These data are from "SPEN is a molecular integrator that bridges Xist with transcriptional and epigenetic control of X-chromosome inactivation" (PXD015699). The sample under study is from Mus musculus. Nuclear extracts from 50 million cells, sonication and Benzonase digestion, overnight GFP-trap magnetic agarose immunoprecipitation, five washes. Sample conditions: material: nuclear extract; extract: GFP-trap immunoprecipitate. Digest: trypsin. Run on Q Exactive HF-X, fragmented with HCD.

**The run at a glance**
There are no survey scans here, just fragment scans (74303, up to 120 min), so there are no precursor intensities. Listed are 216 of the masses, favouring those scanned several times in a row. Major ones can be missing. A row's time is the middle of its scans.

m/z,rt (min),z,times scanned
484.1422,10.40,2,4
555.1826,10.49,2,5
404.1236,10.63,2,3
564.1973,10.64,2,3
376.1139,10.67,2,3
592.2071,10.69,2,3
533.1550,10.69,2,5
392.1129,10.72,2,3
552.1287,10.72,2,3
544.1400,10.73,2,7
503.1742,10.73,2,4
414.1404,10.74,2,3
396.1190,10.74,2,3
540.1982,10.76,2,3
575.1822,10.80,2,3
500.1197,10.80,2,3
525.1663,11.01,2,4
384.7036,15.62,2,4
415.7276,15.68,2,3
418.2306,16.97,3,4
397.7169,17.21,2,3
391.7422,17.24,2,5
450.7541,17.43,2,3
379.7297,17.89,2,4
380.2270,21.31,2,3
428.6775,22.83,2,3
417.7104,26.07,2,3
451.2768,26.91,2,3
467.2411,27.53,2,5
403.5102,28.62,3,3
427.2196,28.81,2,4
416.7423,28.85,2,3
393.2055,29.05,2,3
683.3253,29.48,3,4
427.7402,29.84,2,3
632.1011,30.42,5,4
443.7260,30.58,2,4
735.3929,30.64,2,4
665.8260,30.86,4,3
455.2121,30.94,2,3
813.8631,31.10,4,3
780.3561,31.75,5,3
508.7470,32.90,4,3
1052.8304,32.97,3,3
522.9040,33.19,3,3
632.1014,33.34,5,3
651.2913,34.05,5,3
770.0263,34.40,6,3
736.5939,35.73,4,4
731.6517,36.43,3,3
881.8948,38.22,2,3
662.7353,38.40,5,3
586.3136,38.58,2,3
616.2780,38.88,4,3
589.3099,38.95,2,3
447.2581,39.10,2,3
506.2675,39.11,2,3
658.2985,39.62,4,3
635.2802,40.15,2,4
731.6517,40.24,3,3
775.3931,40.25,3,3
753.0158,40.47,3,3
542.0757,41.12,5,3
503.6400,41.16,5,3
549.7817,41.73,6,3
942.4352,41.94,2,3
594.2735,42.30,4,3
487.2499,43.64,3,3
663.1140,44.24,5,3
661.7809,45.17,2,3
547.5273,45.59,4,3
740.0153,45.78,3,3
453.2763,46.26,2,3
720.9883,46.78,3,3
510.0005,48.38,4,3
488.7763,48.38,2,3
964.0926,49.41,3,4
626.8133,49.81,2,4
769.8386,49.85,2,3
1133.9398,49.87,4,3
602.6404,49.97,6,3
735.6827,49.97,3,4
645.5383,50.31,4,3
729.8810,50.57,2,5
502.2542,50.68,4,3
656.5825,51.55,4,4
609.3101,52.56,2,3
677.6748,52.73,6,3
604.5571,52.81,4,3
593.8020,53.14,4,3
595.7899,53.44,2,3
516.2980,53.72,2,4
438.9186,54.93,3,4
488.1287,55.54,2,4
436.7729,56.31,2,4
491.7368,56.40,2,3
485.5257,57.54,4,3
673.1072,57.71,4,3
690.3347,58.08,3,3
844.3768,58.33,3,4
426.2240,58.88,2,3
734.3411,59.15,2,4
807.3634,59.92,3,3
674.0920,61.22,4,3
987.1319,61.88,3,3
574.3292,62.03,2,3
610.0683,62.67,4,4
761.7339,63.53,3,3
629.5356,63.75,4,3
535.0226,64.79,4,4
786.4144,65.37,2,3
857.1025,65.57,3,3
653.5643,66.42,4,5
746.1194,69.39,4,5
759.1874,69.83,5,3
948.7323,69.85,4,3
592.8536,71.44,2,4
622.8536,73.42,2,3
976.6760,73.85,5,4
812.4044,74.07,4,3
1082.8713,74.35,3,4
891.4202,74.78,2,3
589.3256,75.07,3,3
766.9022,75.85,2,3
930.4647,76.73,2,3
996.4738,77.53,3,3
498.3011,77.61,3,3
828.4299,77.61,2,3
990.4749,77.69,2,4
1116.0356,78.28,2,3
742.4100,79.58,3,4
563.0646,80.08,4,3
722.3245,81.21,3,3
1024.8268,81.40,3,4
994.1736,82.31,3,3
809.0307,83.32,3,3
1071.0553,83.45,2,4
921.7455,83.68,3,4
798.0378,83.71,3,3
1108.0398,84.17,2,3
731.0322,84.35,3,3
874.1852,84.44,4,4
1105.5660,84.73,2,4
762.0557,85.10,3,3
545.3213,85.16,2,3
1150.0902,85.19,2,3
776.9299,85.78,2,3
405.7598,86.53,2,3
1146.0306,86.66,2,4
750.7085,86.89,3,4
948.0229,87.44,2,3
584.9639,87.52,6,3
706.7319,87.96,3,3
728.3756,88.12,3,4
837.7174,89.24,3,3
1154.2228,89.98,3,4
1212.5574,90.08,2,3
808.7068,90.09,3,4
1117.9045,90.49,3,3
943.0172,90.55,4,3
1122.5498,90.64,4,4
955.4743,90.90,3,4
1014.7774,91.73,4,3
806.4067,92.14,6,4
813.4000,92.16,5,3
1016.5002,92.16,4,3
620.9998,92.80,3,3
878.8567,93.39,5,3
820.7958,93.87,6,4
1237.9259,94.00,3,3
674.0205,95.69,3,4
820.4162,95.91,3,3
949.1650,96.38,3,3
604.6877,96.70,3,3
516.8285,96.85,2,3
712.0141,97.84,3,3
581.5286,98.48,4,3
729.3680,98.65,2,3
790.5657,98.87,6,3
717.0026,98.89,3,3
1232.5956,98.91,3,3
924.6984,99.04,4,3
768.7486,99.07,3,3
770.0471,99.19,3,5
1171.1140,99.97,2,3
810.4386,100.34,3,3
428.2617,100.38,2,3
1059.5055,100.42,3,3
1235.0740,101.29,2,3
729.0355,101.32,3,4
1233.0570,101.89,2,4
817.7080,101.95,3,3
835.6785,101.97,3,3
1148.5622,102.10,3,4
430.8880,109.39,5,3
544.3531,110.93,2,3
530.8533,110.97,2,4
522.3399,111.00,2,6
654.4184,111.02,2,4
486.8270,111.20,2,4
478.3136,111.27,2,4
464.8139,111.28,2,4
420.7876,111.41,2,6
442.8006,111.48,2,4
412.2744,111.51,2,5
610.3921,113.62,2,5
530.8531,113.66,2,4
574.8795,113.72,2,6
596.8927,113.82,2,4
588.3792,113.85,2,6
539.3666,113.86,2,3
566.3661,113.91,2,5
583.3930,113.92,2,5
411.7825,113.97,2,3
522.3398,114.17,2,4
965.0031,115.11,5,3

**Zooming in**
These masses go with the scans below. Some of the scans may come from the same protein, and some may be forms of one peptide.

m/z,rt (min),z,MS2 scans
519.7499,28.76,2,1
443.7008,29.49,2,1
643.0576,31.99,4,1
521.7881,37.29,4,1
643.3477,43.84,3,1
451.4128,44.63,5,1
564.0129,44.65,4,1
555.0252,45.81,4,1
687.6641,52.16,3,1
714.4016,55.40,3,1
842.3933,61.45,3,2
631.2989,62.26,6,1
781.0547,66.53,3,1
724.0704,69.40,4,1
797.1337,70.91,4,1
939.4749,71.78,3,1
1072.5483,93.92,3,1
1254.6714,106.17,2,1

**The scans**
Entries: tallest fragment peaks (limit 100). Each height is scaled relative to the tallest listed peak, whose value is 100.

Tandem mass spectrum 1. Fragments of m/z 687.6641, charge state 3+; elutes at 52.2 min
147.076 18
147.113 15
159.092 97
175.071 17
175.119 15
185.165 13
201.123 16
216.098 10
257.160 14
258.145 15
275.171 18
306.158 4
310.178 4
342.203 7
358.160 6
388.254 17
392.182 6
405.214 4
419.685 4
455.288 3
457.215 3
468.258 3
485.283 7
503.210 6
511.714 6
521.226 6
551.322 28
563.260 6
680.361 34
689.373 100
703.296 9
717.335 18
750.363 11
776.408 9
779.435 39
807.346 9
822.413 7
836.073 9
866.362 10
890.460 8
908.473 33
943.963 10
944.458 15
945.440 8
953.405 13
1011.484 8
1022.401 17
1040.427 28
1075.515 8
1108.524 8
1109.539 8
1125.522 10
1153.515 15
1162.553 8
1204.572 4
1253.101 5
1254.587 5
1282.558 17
Proposed peptide: SSDQERYSSLEVEYLQK [99%]
From: Nuclear pore complex protein Nup133 (Nup133, Q8R0G9)
Peaks accounted for: 147.113 [y1 +K] | 275.171 [y2 +Q] | 388.254 [y3 +L] | 551.322 [y4 +Y] | 680.361 [y5 +E] | 779.435 [y6 +V] | 908.473 [y7 +E] | 822.413 [y13 2+] | 943.963 [y15 2+ +DQ] | 175.071 [b2 +SS] | 703.296 [b6] | 866.362 [b7 +Y] | 953.405 [b8 +S] | 1040.427 [b9 +S] | 1153.515 [b10 +L] | 1282.558 [b11 +E] | 257.160 [y2-H2O] | 258.145 [y2-NH3] | 890.460 [y7-H2O] | 1022.401 [b9-H2O] | 511.714 [b9-H2O 2+] | 147.076 [a2] | 1125.522 [a10] | 201.123 [SL internal] | 342.203 [LEV internal] | 358.160 [EVE internal] | 392.182 [VEY internal] | 405.214 [YLQ internal] | 521.226 [EVEY internal] | 944.458 [y15 2+ 13C]

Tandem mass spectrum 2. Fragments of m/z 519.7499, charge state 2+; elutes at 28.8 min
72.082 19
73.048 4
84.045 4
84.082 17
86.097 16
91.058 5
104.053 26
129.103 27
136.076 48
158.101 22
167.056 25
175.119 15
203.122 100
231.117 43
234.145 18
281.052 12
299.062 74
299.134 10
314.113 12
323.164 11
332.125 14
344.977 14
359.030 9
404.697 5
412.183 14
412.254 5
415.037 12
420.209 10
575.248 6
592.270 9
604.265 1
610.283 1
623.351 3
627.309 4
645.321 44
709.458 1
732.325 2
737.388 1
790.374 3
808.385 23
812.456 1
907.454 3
Proposed peptide: MVYPQADSK [99%]
From: Nuclear pore complex protein Nup133 (Nup133, Q8R0G9)
Peaks accounted for: 234.145 [y2 +SK] | 420.209 [y4 +AD] | 645.321 [y6 +PQ] | 323.164 [y6 2+] | 808.385 [y7 +Y] | 404.697 [y7 2+] | 907.454 [y8 +V] | 231.117 [b2 +MV] | 129.103 [y1-H2O] | 627.309 [y6-H2O] | 790.374 [y7-H2O] | 203.122 [a2] | 412.183 [PQAD internal] | 72.082 [imm(V)] | 84.045 [imm(Q-NH3)] | 84.082 [imm(K-NH3)] | 104.053 [imm(M)] | 136.076 [imm(Y)]

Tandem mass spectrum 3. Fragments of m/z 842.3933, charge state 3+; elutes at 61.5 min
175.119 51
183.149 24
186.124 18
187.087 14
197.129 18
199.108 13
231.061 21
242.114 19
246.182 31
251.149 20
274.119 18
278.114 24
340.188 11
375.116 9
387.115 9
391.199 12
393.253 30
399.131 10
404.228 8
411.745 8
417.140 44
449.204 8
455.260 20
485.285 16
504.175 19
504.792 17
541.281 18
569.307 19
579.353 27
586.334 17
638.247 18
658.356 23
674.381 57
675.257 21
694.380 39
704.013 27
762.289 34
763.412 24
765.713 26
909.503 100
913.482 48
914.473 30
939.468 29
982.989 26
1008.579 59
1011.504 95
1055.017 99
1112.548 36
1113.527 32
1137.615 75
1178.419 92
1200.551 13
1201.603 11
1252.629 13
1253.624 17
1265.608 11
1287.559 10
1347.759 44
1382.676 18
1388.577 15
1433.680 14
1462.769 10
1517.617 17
Proposed peptide: DDWSGSDGKDDPIEVSKDSVFVK [99%]
From: Nuclear pore complex protein Nup133 (Nup133, Q8R0G9)
Peaks accounted for: 246.182 [y2 +VK] | 393.253 [y3 +F] | 197.129 [y3 2+] | 579.353 [y5 +SV] | 694.380 [y6 +D] | 411.745 [y7 2+ +K] | 909.503 [y8 +S] | 455.260 [y8 2+] | 1008.579 [y9 +V] | 504.792 [y9 2+] | 1137.615 [y10 +E] | 569.307 [y10 2+] | 1347.759 [y12 +PI] | 674.381 [y12 2+] | 1462.769 [y13 +D] | 939.468 [y17 2+] | 982.989 [y18 2+ +S] | 1011.504 [y19 2+ +G] | 1055.017 [y20 2+ +S] | 765.713 [y21 3+ +W] | 231.061 [b2 +DD] | 417.140 [b3 +W] | 504.175 [b4 +S] | 1178.419 [b11] | 638.247 [b12 2+ +P] | 1388.577 [b13 +I] | 1517.617 [b14 +E] | 399.131 [b3-H2O] | 186.124 [GK internal] | 274.119 [WS internal] | 340.188 [PIE internal] | 449.204 [DSVF internal]

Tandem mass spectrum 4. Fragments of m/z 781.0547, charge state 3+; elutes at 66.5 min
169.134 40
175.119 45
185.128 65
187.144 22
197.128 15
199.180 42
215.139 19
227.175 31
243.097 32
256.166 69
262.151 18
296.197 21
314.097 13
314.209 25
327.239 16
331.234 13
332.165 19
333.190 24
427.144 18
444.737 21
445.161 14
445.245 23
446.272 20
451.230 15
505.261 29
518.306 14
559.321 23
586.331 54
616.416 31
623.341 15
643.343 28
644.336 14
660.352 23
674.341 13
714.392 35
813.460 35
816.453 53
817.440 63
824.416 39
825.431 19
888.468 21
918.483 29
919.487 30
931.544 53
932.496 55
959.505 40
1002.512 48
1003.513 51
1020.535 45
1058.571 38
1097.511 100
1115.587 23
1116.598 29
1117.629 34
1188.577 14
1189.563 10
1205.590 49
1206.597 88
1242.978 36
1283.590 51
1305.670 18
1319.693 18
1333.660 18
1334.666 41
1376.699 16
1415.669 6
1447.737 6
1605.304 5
Proposed peptide: TLKESITDAVWGSESNYEAIK [90%]
From: Nuclear pore complex protein Nup133 (Nup133, Q8R0G9)
Peaks accounted for: 331.234 [y3 +AIK] | 623.341 [y5 +YE] | 824.416 [y7 +SN] | 1097.511 [y10 +GSE] | 1283.590 [y11 +W] | 215.139 [b2 +TL] | 888.468 [b8] | 444.737 [b8 2+] | 959.505 [b9 +A] | 1058.571 [b10 +V] | 314.209 [y3-NH3] | 197.128 [b2-H2O] | 187.144 [a2]
Probably co-isolated: LAAVDATMNQVLASR, 2+, precursor 780.41. Ions: 175.119 [y1] | 185.128 [b2] | 256.166 [b3] | 262.151 [y2] | 333.190 [y3] | 446.272 [y4] | 918.483 [y8] | 1205.590 [y11]

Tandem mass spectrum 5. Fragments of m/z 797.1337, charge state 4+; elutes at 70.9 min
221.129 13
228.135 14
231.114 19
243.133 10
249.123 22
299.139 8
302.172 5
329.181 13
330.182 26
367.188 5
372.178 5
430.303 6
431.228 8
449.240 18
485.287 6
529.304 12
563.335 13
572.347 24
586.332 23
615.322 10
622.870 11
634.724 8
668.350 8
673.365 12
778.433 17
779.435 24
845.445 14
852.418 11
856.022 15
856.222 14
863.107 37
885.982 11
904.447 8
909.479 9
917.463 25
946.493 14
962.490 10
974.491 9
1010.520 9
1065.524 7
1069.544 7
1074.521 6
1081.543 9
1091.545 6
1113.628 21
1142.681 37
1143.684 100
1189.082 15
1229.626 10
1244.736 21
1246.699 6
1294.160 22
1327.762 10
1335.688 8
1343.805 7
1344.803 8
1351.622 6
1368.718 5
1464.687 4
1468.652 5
Proposed peptide: SSMYSQEEVLGKEPEYVPWTATSGPSGIR [90%]
From: Nuclear pore complex protein Nup133 (Nup133, Q8R0G9)
Peaks accounted for: 529.304 [y5] | 586.332 [y6 +G] | 673.365 [y7 +S] | 845.445 [y9 +AT] | 946.493 [y10 +T] | 1229.626 [y12 +PW] | 615.322 [y12 2+] | 1468.652 [b13]

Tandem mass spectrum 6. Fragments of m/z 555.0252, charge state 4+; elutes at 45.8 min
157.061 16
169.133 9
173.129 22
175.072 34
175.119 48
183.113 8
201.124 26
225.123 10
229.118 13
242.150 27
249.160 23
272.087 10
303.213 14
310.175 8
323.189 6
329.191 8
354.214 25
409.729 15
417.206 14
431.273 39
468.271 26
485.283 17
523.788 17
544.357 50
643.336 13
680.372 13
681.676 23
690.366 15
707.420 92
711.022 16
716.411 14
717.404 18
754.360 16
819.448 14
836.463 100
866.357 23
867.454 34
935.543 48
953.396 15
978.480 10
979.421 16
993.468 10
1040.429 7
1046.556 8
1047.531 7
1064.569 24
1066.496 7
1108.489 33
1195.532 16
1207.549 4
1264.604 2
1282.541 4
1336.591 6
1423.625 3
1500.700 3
Against scan 1, this peptide measures about 156.10 Da heavier. The peaks in common include that scan's b2, b7, b8 and b9. Moved by the same mass: that scan's y1 to 303.213 (y2 here), y2 to 431.273 (y3 here), y3 to 544.357 (y4 here), y4 to 707.420 (y5 here), y5 to 836.463 (y6 here).
Proposed peptide: SSDQERYSSLEVEYLQKR [99%]
From: Nuclear pore complex protein Nup133 (Nup133, Q8R0G9)
Peaks accounted for: 175.119 [y1 +R] | 303.213 [y2 +K] | 431.273 [y3 +Q] | 544.357 [y4 +L] | 707.420 [y5 +Y] | 354.214 [y5 2+] | 836.463 [y6 +E] | 468.271 [y7 2+ +V] | 1064.569 [y8 +E] | 643.336 [y15 3+] | 681.676 [y16 3+ +D] | 175.072 [b2 +SS] | 866.357 [b7] | 953.396 [b8 +S] | 1040.429 [b9 +S] | 409.729 [y6-H2O 2+] | 1046.556 [y8-H2O] | 523.788 [y8-H2O 2+] | 157.061 [b2-H2O] | 272.087 [b3-H2O] | 173.129 [SL-CO internal] | 183.113 [SL-H2O internal] | 201.124 [SL internal] | 229.118 [EV internal] | 242.150 [LQ internal]

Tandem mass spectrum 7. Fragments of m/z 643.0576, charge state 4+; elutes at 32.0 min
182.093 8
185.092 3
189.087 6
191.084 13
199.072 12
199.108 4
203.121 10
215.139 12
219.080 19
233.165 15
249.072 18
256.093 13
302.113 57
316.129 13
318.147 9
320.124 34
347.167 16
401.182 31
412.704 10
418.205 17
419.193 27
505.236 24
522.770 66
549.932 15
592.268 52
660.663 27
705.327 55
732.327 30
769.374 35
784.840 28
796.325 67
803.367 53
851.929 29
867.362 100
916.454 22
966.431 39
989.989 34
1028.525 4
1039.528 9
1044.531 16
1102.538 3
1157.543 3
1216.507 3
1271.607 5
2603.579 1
Proposed peptide: GSESMVFETTTKNETVAHEDKTK [90%]
From: Nuclear pore complex protein Nup133 (Nup133, Q8R0G9)
Peaks accounted for: 1028.525 [y9] | 1271.607 [y11 +NE] | 851.929 [y15 2+] | 916.454 [y16 2+ +E] | 989.989 [y17 2+ +F] | 1039.528 [y18 2+ +V] | 867.362 [b8] | 256.093 [b3-H2O] | 966.431 [b18-H2O 2+] | 318.147 [SMV internal]

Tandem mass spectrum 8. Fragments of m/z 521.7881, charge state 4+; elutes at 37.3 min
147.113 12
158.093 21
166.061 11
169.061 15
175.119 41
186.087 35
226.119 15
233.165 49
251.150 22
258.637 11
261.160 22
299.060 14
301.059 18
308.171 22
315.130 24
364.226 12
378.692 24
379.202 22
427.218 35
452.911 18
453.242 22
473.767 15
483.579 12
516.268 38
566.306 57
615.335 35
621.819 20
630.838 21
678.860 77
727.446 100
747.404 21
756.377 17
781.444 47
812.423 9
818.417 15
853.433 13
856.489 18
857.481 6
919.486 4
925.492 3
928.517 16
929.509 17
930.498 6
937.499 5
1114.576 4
Proposed peptide: IHQHVLPQGQGMLSGIGRR [90%]
From: Nuclear pore complex protein Nup133 (Nup133, Q8R0G9)
Peaks accounted for: 175.119 [y1 +R] | 473.767 [y9 2+] | 566.306 [y11 2+ +GQ] | 678.860 [y13 2+ +PQ] | 452.911 [y13 3+] | 251.150 [b2 +IH] | 516.268 [b4 +QH] | 258.637 [b4 2+] | 615.335 [b5 +V] | 308.171 [b5 2+] | 158.093 [y1-NH3] | 928.517 [y9-H2O] | 1114.576 [y11-NH3] | 621.819 [y12-NH3 2+] | 186.087 [QG internal] | 226.119 [PQ internal] | 453.242 [y13 3+ 13C]

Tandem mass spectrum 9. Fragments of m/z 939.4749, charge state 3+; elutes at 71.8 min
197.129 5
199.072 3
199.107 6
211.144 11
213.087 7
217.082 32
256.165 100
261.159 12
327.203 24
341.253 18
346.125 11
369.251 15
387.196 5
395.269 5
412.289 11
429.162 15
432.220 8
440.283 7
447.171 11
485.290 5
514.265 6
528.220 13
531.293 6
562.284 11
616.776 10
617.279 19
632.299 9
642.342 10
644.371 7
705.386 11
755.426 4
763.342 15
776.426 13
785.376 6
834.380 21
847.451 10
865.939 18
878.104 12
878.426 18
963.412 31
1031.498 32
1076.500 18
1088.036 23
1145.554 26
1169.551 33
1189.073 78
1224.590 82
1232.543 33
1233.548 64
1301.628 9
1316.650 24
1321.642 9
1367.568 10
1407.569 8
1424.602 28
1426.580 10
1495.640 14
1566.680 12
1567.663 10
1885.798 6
Proposed peptide: LAALASDISEDRLQEKIEAMAEQER [99%]
From: Nuclear pore complex protein Nup133 (Nup133, Q8R0G9)
Peaks accounted for: 432.220 [y3 +QER] | 632.299 [y5 +AE] | 763.342 [y6 +M] | 834.380 [y7 +A] | 963.412 [y8 +E] | 1076.500 [y9 +I] | 865.939 [y14 2+] | 1031.498 [y17 2+ +SED] | 1088.036 [y18 2+ +I] | 1145.554 [y19 2+ +D] | 1189.073 [y20 2+ +S] | 1224.590 [y21 2+ +A] | 1316.650 [y23 2+ +AL] | 878.104 [y23 3+] | 256.165 [b3 +LAA] | 369.251 [b4 +L] | 440.283 [b5 +A] | 642.342 [b7 +SD] | 755.426 [b8 +I] | 1321.642 [b24 2+] | 341.253 [a4] | 412.289 [a5] | 199.072 [SE-H2O internal] | 217.082 [SE internal] | 327.203 [AALA internal] | 514.265 [EDRL internal]

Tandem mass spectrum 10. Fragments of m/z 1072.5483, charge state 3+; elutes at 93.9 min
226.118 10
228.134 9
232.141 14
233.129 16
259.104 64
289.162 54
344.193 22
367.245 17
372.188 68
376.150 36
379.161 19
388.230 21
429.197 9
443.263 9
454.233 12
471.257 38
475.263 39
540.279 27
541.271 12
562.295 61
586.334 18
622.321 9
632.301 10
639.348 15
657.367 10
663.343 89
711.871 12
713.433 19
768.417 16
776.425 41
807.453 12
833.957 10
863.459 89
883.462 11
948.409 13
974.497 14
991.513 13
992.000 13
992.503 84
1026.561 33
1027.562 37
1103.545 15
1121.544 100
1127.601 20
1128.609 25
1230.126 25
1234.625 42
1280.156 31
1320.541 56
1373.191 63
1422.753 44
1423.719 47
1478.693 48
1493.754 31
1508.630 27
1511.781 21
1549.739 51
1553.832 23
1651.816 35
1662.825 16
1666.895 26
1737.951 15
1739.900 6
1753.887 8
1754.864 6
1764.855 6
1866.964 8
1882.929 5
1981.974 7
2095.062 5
Proposed peptide: NSGLVSVTPRENVSLLAEDLEESLTSSVGGR [99%]
From: Nuclear pore complex protein Nup133 (Nup133, Q8R0G9)
Peaks accounted for: 232.141 [y2 +GR] | 289.162 [y3 +G] | 388.230 [y4 +V] | 475.263 [y5 +S] | 562.295 [y6 +S] | 663.343 [y7 +T] | 776.425 [y8 +L] | 863.459 [y9 +S] | 992.503 [y10 +E] | 1121.544 [y11 +E] | 1234.625 [y12 +L] | 1478.693 [y14 +ED] | 1549.739 [y15 +A] | 1662.825 [y16 +L] | 1280.156 [y24 2+] | 1373.191 [y26 2+ +SV] | 259.104 [b3 +NSG] | 372.188 [b4 +L] | 471.257 [b5 +V] | 1553.832 [b15] | 833.957 [b16 2+ +L] | 1737.951 [b17 +A] | 991.513 [b19 2+ +ED] | 974.497 [y10-H2O] | 1103.545 [y11-H2O] | 454.233 [b5-NH3] | 540.279 [b6-H2O] | 639.348 [b7-H2O] | 1423.719 [b14-NH3] | 711.871 [b14-H2O 2+] | 768.417 [b15-H2O 2+] | 344.193 [a4] | 443.263 [a5] | 429.197 [LAED internal]

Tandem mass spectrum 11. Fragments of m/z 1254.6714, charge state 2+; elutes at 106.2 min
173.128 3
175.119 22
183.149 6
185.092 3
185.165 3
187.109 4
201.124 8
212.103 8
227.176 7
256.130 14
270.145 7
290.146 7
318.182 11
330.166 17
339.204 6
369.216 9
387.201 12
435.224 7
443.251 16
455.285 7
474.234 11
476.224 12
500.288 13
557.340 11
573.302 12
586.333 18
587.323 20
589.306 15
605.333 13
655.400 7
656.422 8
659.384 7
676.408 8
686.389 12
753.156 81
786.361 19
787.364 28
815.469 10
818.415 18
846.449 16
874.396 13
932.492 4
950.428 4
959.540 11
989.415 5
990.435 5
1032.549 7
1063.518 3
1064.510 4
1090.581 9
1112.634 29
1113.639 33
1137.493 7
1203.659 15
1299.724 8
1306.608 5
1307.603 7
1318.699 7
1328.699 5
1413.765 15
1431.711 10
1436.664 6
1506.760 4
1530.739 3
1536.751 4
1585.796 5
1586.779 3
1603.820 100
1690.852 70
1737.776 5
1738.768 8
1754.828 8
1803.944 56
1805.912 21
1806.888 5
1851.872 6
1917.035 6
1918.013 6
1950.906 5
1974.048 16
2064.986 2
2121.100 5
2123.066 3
Proposed peptide: VSSLFGILSPTSDLMLASVLWDR selected as M+1 [99%]
From: Nuclear pore complex protein Nup133 (Nup133, Q8R0G9)
Peaks accounted for: 175.119 [y1 +R] | 290.146 [y2 +D] | 476.224 [y3 +W] | 589.306 [y4 +L] | 846.449 [y7 +ASV] | 959.540 [y8 +L] | 1090.581 [y9 +M] | 1203.659 [y10 +L] | 1318.699 [y11 +D] | 1506.760 [y13 +TS] | 1603.820 [y14 +P] | 1690.852 [y15 +S] | 1803.944 [y16 +L] | 1917.035 [y17 +I] | 1974.048 [y18 +G] | 2121.100 [y19 +F] | 187.109 [b2 +VS] | 1585.796 [y14-H2O] | 1586.779 [y14-NH3] | 256.130 [b3-H2O] | 369.216 [b4-H2O] | 573.302 [b6-H2O] | 686.389 [b7-H2O] | 318.182 [LFG internal] | 435.224 [SSLF internal]

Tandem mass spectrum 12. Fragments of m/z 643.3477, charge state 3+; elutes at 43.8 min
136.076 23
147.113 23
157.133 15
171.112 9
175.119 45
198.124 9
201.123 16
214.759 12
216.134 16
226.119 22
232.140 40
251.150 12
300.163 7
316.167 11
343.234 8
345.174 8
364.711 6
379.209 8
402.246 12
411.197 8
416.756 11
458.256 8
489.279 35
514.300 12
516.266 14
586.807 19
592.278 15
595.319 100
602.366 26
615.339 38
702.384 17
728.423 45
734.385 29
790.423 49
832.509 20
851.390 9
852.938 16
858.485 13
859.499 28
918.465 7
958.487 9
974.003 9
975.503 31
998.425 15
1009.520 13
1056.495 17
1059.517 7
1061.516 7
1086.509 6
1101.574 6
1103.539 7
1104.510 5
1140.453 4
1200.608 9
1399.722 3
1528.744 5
Against scan 8, the neutral mass is about 156.10 Da lighter. Shared peaks include that scan's b2, b4, b5 and y1.
Proposed peptide: IHQHVLPQGQGMLSGIGR [99%]
From: Nuclear pore complex protein Nup133 (Nup133, Q8R0G9)
Peaks accounted for: 175.119 [y1 +R] | 232.140 [y2 +G] | 402.246 [y4 +GI] | 489.279 [y5 +S] | 602.366 [y6 +L] | 790.423 [y8 +GM] | 975.503 [y10 +GQ] | 1200.608 [y12 +PQ] | 251.150 [b2 +IH] | 379.209 [b3 +Q] | 516.266 [b4 +H] | 615.339 [b5 +V] | 728.423 [b6 +L] | 364.711 [b6 2+] | 958.487 [y10-NH3] | 411.197 [PQGQ internal]

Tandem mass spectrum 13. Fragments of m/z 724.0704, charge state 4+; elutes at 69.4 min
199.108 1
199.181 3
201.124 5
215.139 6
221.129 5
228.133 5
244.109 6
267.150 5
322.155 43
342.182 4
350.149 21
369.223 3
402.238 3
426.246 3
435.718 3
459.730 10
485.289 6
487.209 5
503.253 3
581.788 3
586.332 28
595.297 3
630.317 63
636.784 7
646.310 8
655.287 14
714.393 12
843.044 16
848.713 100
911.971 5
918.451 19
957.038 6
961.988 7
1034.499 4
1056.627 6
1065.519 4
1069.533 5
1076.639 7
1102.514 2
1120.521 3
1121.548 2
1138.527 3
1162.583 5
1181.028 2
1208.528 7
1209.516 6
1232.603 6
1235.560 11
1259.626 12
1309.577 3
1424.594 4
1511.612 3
Proposed peptide: YWPSLAREDTYSDTCVDLGGE[-18.0106]KM[+15.9949]CR [15%] / YWPSLAREDTYSDTCVD[-18.0106]LGGEKM[+15.9949]CR [15%]
The peaks do not settle the modification site.
From: Nuclear pore complex protein Nup133 (Nup133, Q8R0G9), if the peptide is right
Peaks accounted for (best match): 1208.528 [y11] | 1309.577 [y12 +T] | 655.287 [y12 2+] | 1424.594 [y13 +D] | 1511.612 [y14 +S] | 848.713 [y23 3+] | 636.784 [y23 4+] | 350.149 [b2 +YW] | 322.155 [a2] | 228.133 [LGG internal]

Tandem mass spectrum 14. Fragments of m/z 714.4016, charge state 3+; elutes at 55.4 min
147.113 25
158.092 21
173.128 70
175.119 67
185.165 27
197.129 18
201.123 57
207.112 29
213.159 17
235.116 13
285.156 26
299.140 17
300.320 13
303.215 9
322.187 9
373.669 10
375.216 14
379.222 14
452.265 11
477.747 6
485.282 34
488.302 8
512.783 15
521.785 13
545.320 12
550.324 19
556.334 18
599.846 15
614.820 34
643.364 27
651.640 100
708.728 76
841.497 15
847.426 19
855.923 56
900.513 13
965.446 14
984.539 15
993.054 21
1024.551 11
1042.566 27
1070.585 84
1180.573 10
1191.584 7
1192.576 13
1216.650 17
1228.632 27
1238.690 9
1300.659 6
Proposed peptide: RGLSLGSAVNSPVLFSPAGRR [90%]
From: Nuclear pore complex protein Nup133 (Nup133, Q8R0G9)
Peaks accounted for: 175.119 [y1 +R] | 556.334 [y5] | 643.364 [y6 +S] | 322.187 [y6 2+] | 452.265 [y8 2+ +LF] | 550.324 [y10 2+ +PV] | 993.054 [y20 2+] | 841.497 [b9] | 1042.566 [b11 +NS] | 521.785 [b11 2+] | 1238.690 [b13 +PV] | 158.092 [y1-NH3] | 984.539 [y20-NH3 2+] | 1024.551 [b11-H2O] | 512.783 [b11-H2O 2+] | 708.728 [precursor-NH3 3+] | 285.156 [AVN internal]

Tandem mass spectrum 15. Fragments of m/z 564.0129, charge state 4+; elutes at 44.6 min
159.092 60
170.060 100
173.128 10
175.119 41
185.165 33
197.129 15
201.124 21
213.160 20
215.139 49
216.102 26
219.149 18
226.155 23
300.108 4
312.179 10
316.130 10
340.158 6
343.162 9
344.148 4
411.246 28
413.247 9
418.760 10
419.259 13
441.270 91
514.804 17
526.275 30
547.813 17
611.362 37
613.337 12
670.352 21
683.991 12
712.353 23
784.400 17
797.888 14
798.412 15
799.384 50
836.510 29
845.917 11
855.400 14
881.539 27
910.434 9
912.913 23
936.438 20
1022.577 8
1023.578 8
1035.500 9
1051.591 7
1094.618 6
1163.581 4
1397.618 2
Proposed peptide: WELDDSSEKQVHSWDVHR [99%]
From: Nuclear pore complex protein Nup133 (Nup133, Q8R0G9)
Peaks accounted for: 175.119 [y1 +R] | 312.179 [y2 +H] | 411.246 [y3 +V] | 526.275 [y4 +D] | 712.353 [y5 +W] | 799.384 [y6 +S] | 936.438 [y7 +H] | 1035.500 [y8 +V] | 1163.581 [y9 +Q] | 797.888 [y13 2+] | 855.400 [y14 2+ +D] | 912.913 [y15 2+ +D] | 316.130 [b2 +WE] | 159.092 [imm(W)]

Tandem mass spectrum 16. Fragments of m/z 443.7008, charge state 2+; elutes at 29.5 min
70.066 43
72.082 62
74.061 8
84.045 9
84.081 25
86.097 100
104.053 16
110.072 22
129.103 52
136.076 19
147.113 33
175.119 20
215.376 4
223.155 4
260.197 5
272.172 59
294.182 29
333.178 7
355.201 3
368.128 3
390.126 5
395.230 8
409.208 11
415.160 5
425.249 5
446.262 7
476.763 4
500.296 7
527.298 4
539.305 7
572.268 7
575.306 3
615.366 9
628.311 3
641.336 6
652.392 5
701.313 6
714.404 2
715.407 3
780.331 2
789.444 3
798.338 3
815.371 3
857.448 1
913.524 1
Proposed peptide: ANEYDFK [99%]
From: Nuclear pore complex protein Nup133 (Nup133, Q8R0G9)
Peaks accounted for: 147.113 [y1 +K] | 294.182 [y2 +F] | 409.208 [y3 +D] | 572.268 [y4 +Y] | 701.313 [y5 +E] | 129.103 [y1-H2O] | 798.338 [y6-NH3] | 84.045 [imm(E-H2O)] | 84.081 [imm(K-NH3)] | 136.076 [imm(Y)]
Probably co-isolated: LRQENIELGEK, 3+, precursor 443.58. Ions: 333.178 [y3] | 446.262 [y4] | 527.298 [b4] | 575.306 [y5] | 641.336 [b5]

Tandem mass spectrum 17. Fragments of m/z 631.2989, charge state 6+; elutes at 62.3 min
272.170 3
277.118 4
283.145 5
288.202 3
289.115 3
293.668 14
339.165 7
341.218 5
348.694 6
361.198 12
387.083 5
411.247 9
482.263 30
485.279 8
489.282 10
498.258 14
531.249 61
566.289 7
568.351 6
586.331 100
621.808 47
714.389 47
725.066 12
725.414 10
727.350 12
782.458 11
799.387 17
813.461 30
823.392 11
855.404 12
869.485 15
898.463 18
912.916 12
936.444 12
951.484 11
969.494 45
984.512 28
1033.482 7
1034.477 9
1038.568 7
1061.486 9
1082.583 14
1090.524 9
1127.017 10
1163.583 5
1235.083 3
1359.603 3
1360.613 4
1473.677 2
Against scan 15, this peptide measures about 1529.73 Da heavier. Shared peaks include that scan's y3, y6, y7, y14 2+ and y15 2+.
Proposed peptide: GGSSFYTLTSSNISKWELDDSSEKQVHSWDVHR [90%]
From: Nuclear pore complex protein Nup133 (Nup133, Q8R0G9)
Peaks accounted for: 411.247 [y3 +VHR] | 799.387 [y6 +SWD] | 936.444 [y7 +H] | 855.404 [y14 2+] | 912.916 [y15 2+ +D] | 1127.017 [y18 2+ +WEL] | 823.392 [y20 3+ +SK] | 289.115 [b4]

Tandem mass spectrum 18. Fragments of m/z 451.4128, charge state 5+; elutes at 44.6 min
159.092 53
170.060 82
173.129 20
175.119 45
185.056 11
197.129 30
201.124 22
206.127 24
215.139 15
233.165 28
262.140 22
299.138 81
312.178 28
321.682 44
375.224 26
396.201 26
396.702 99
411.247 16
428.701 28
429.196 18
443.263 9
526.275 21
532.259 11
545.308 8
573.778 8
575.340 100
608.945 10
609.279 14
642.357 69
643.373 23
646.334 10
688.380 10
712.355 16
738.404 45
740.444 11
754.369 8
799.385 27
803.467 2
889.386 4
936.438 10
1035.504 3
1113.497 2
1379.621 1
The same neutral mass as scan 15, at another charge and at about the same time. The peaks in common include that scan's y1, y2, y3, y4, y5, y6, y7 and y8.
Proposed peptide: WELDDSSEKQVHSWDVHR [99%]
From: Nuclear pore complex protein Nup133 (Nup133, Q8R0G9)
Peaks accounted for: 175.119 [y1 +R] | 312.178 [y2 +H] | 411.247 [y3 +V] | 206.127 [y3 2+] | 526.275 [y4 +D] | 712.355 [y5 +W] | 799.385 [y6 +S] | 936.438 [y7 +H] | 1035.504 [y8 +V] | 646.334 [y10 2+ +KQ] | 754.369 [y12 2+ +SE] | 532.259 [y13 3+ +S] | 608.945 [y15 3+ +DD] | 573.778 [y9-NH3 2+] | 159.092 [imm(W)] | 609.279 [y15 3+ 13C]

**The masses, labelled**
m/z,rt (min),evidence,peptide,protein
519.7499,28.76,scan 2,MVYPQADSK,Nup133
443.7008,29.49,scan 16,ANEYDFK,Nup133
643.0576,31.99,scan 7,GSESMVFETTTKNETVAHEDKTK,Nup133
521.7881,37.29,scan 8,IHQHVLPQGQGMLSGIGRR,Nup133
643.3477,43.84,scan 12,IHQHVLPQGQGMLSGIGR,Nup133
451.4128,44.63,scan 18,WELDDSSEKQVHSWDVHR,Nup133
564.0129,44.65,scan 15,WELDDSSEKQVHSWDVHR,Nup133
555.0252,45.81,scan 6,SSDQERYSSLEVEYLQKR,Nup133
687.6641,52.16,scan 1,SSDQERYSSLEVEYLQK,Nup133
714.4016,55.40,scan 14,RGLSLGSAVNSPVLFSPAGRR,Nup133
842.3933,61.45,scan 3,DDWSGSDGKDDPIEVSKDSVFVK,Nup133
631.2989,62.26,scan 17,GGSSFYTLTSSNISKWELDDSSEKQVHSWDVHR,Nup133
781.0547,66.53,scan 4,TLKESITDAVWGSESNYEAIK,Nup133
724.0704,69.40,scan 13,YWPSLAREDTYSDTCVDLGGE[-18.0106]KM[+15.9949]CR (only a guess),"Nup133, if the peptide is right"
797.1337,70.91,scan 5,SSMYSQEEVLGKEPEYVPWTATSGPSGIR,Nup133
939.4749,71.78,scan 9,LAALASDISEDRLQEKIEAMAEQER,Nup133
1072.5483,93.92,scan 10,NSGLVSVTPRENVSLLAEDLEESLTSSVGGR,Nup133
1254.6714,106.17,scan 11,VSSLFGILSPTSDLMLASVLWDR selected as M+1,Nup133

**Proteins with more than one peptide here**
- Scans 1, 2, 3, 4, 5, 6, 7, 8, 9, 10, 11, 12, 14, 15, 16, 17 and 18: 16 peptides of Nuclear pore complex protein Nup133 (Nup133, Q8R0G9). These scans cover residues 34-54, 239-334, 466-519, 746-774, 787-795, 825-842, 975-999, 1042-1048 and 1080-1102 of its 1155 residues. Scan 13 may belong here too.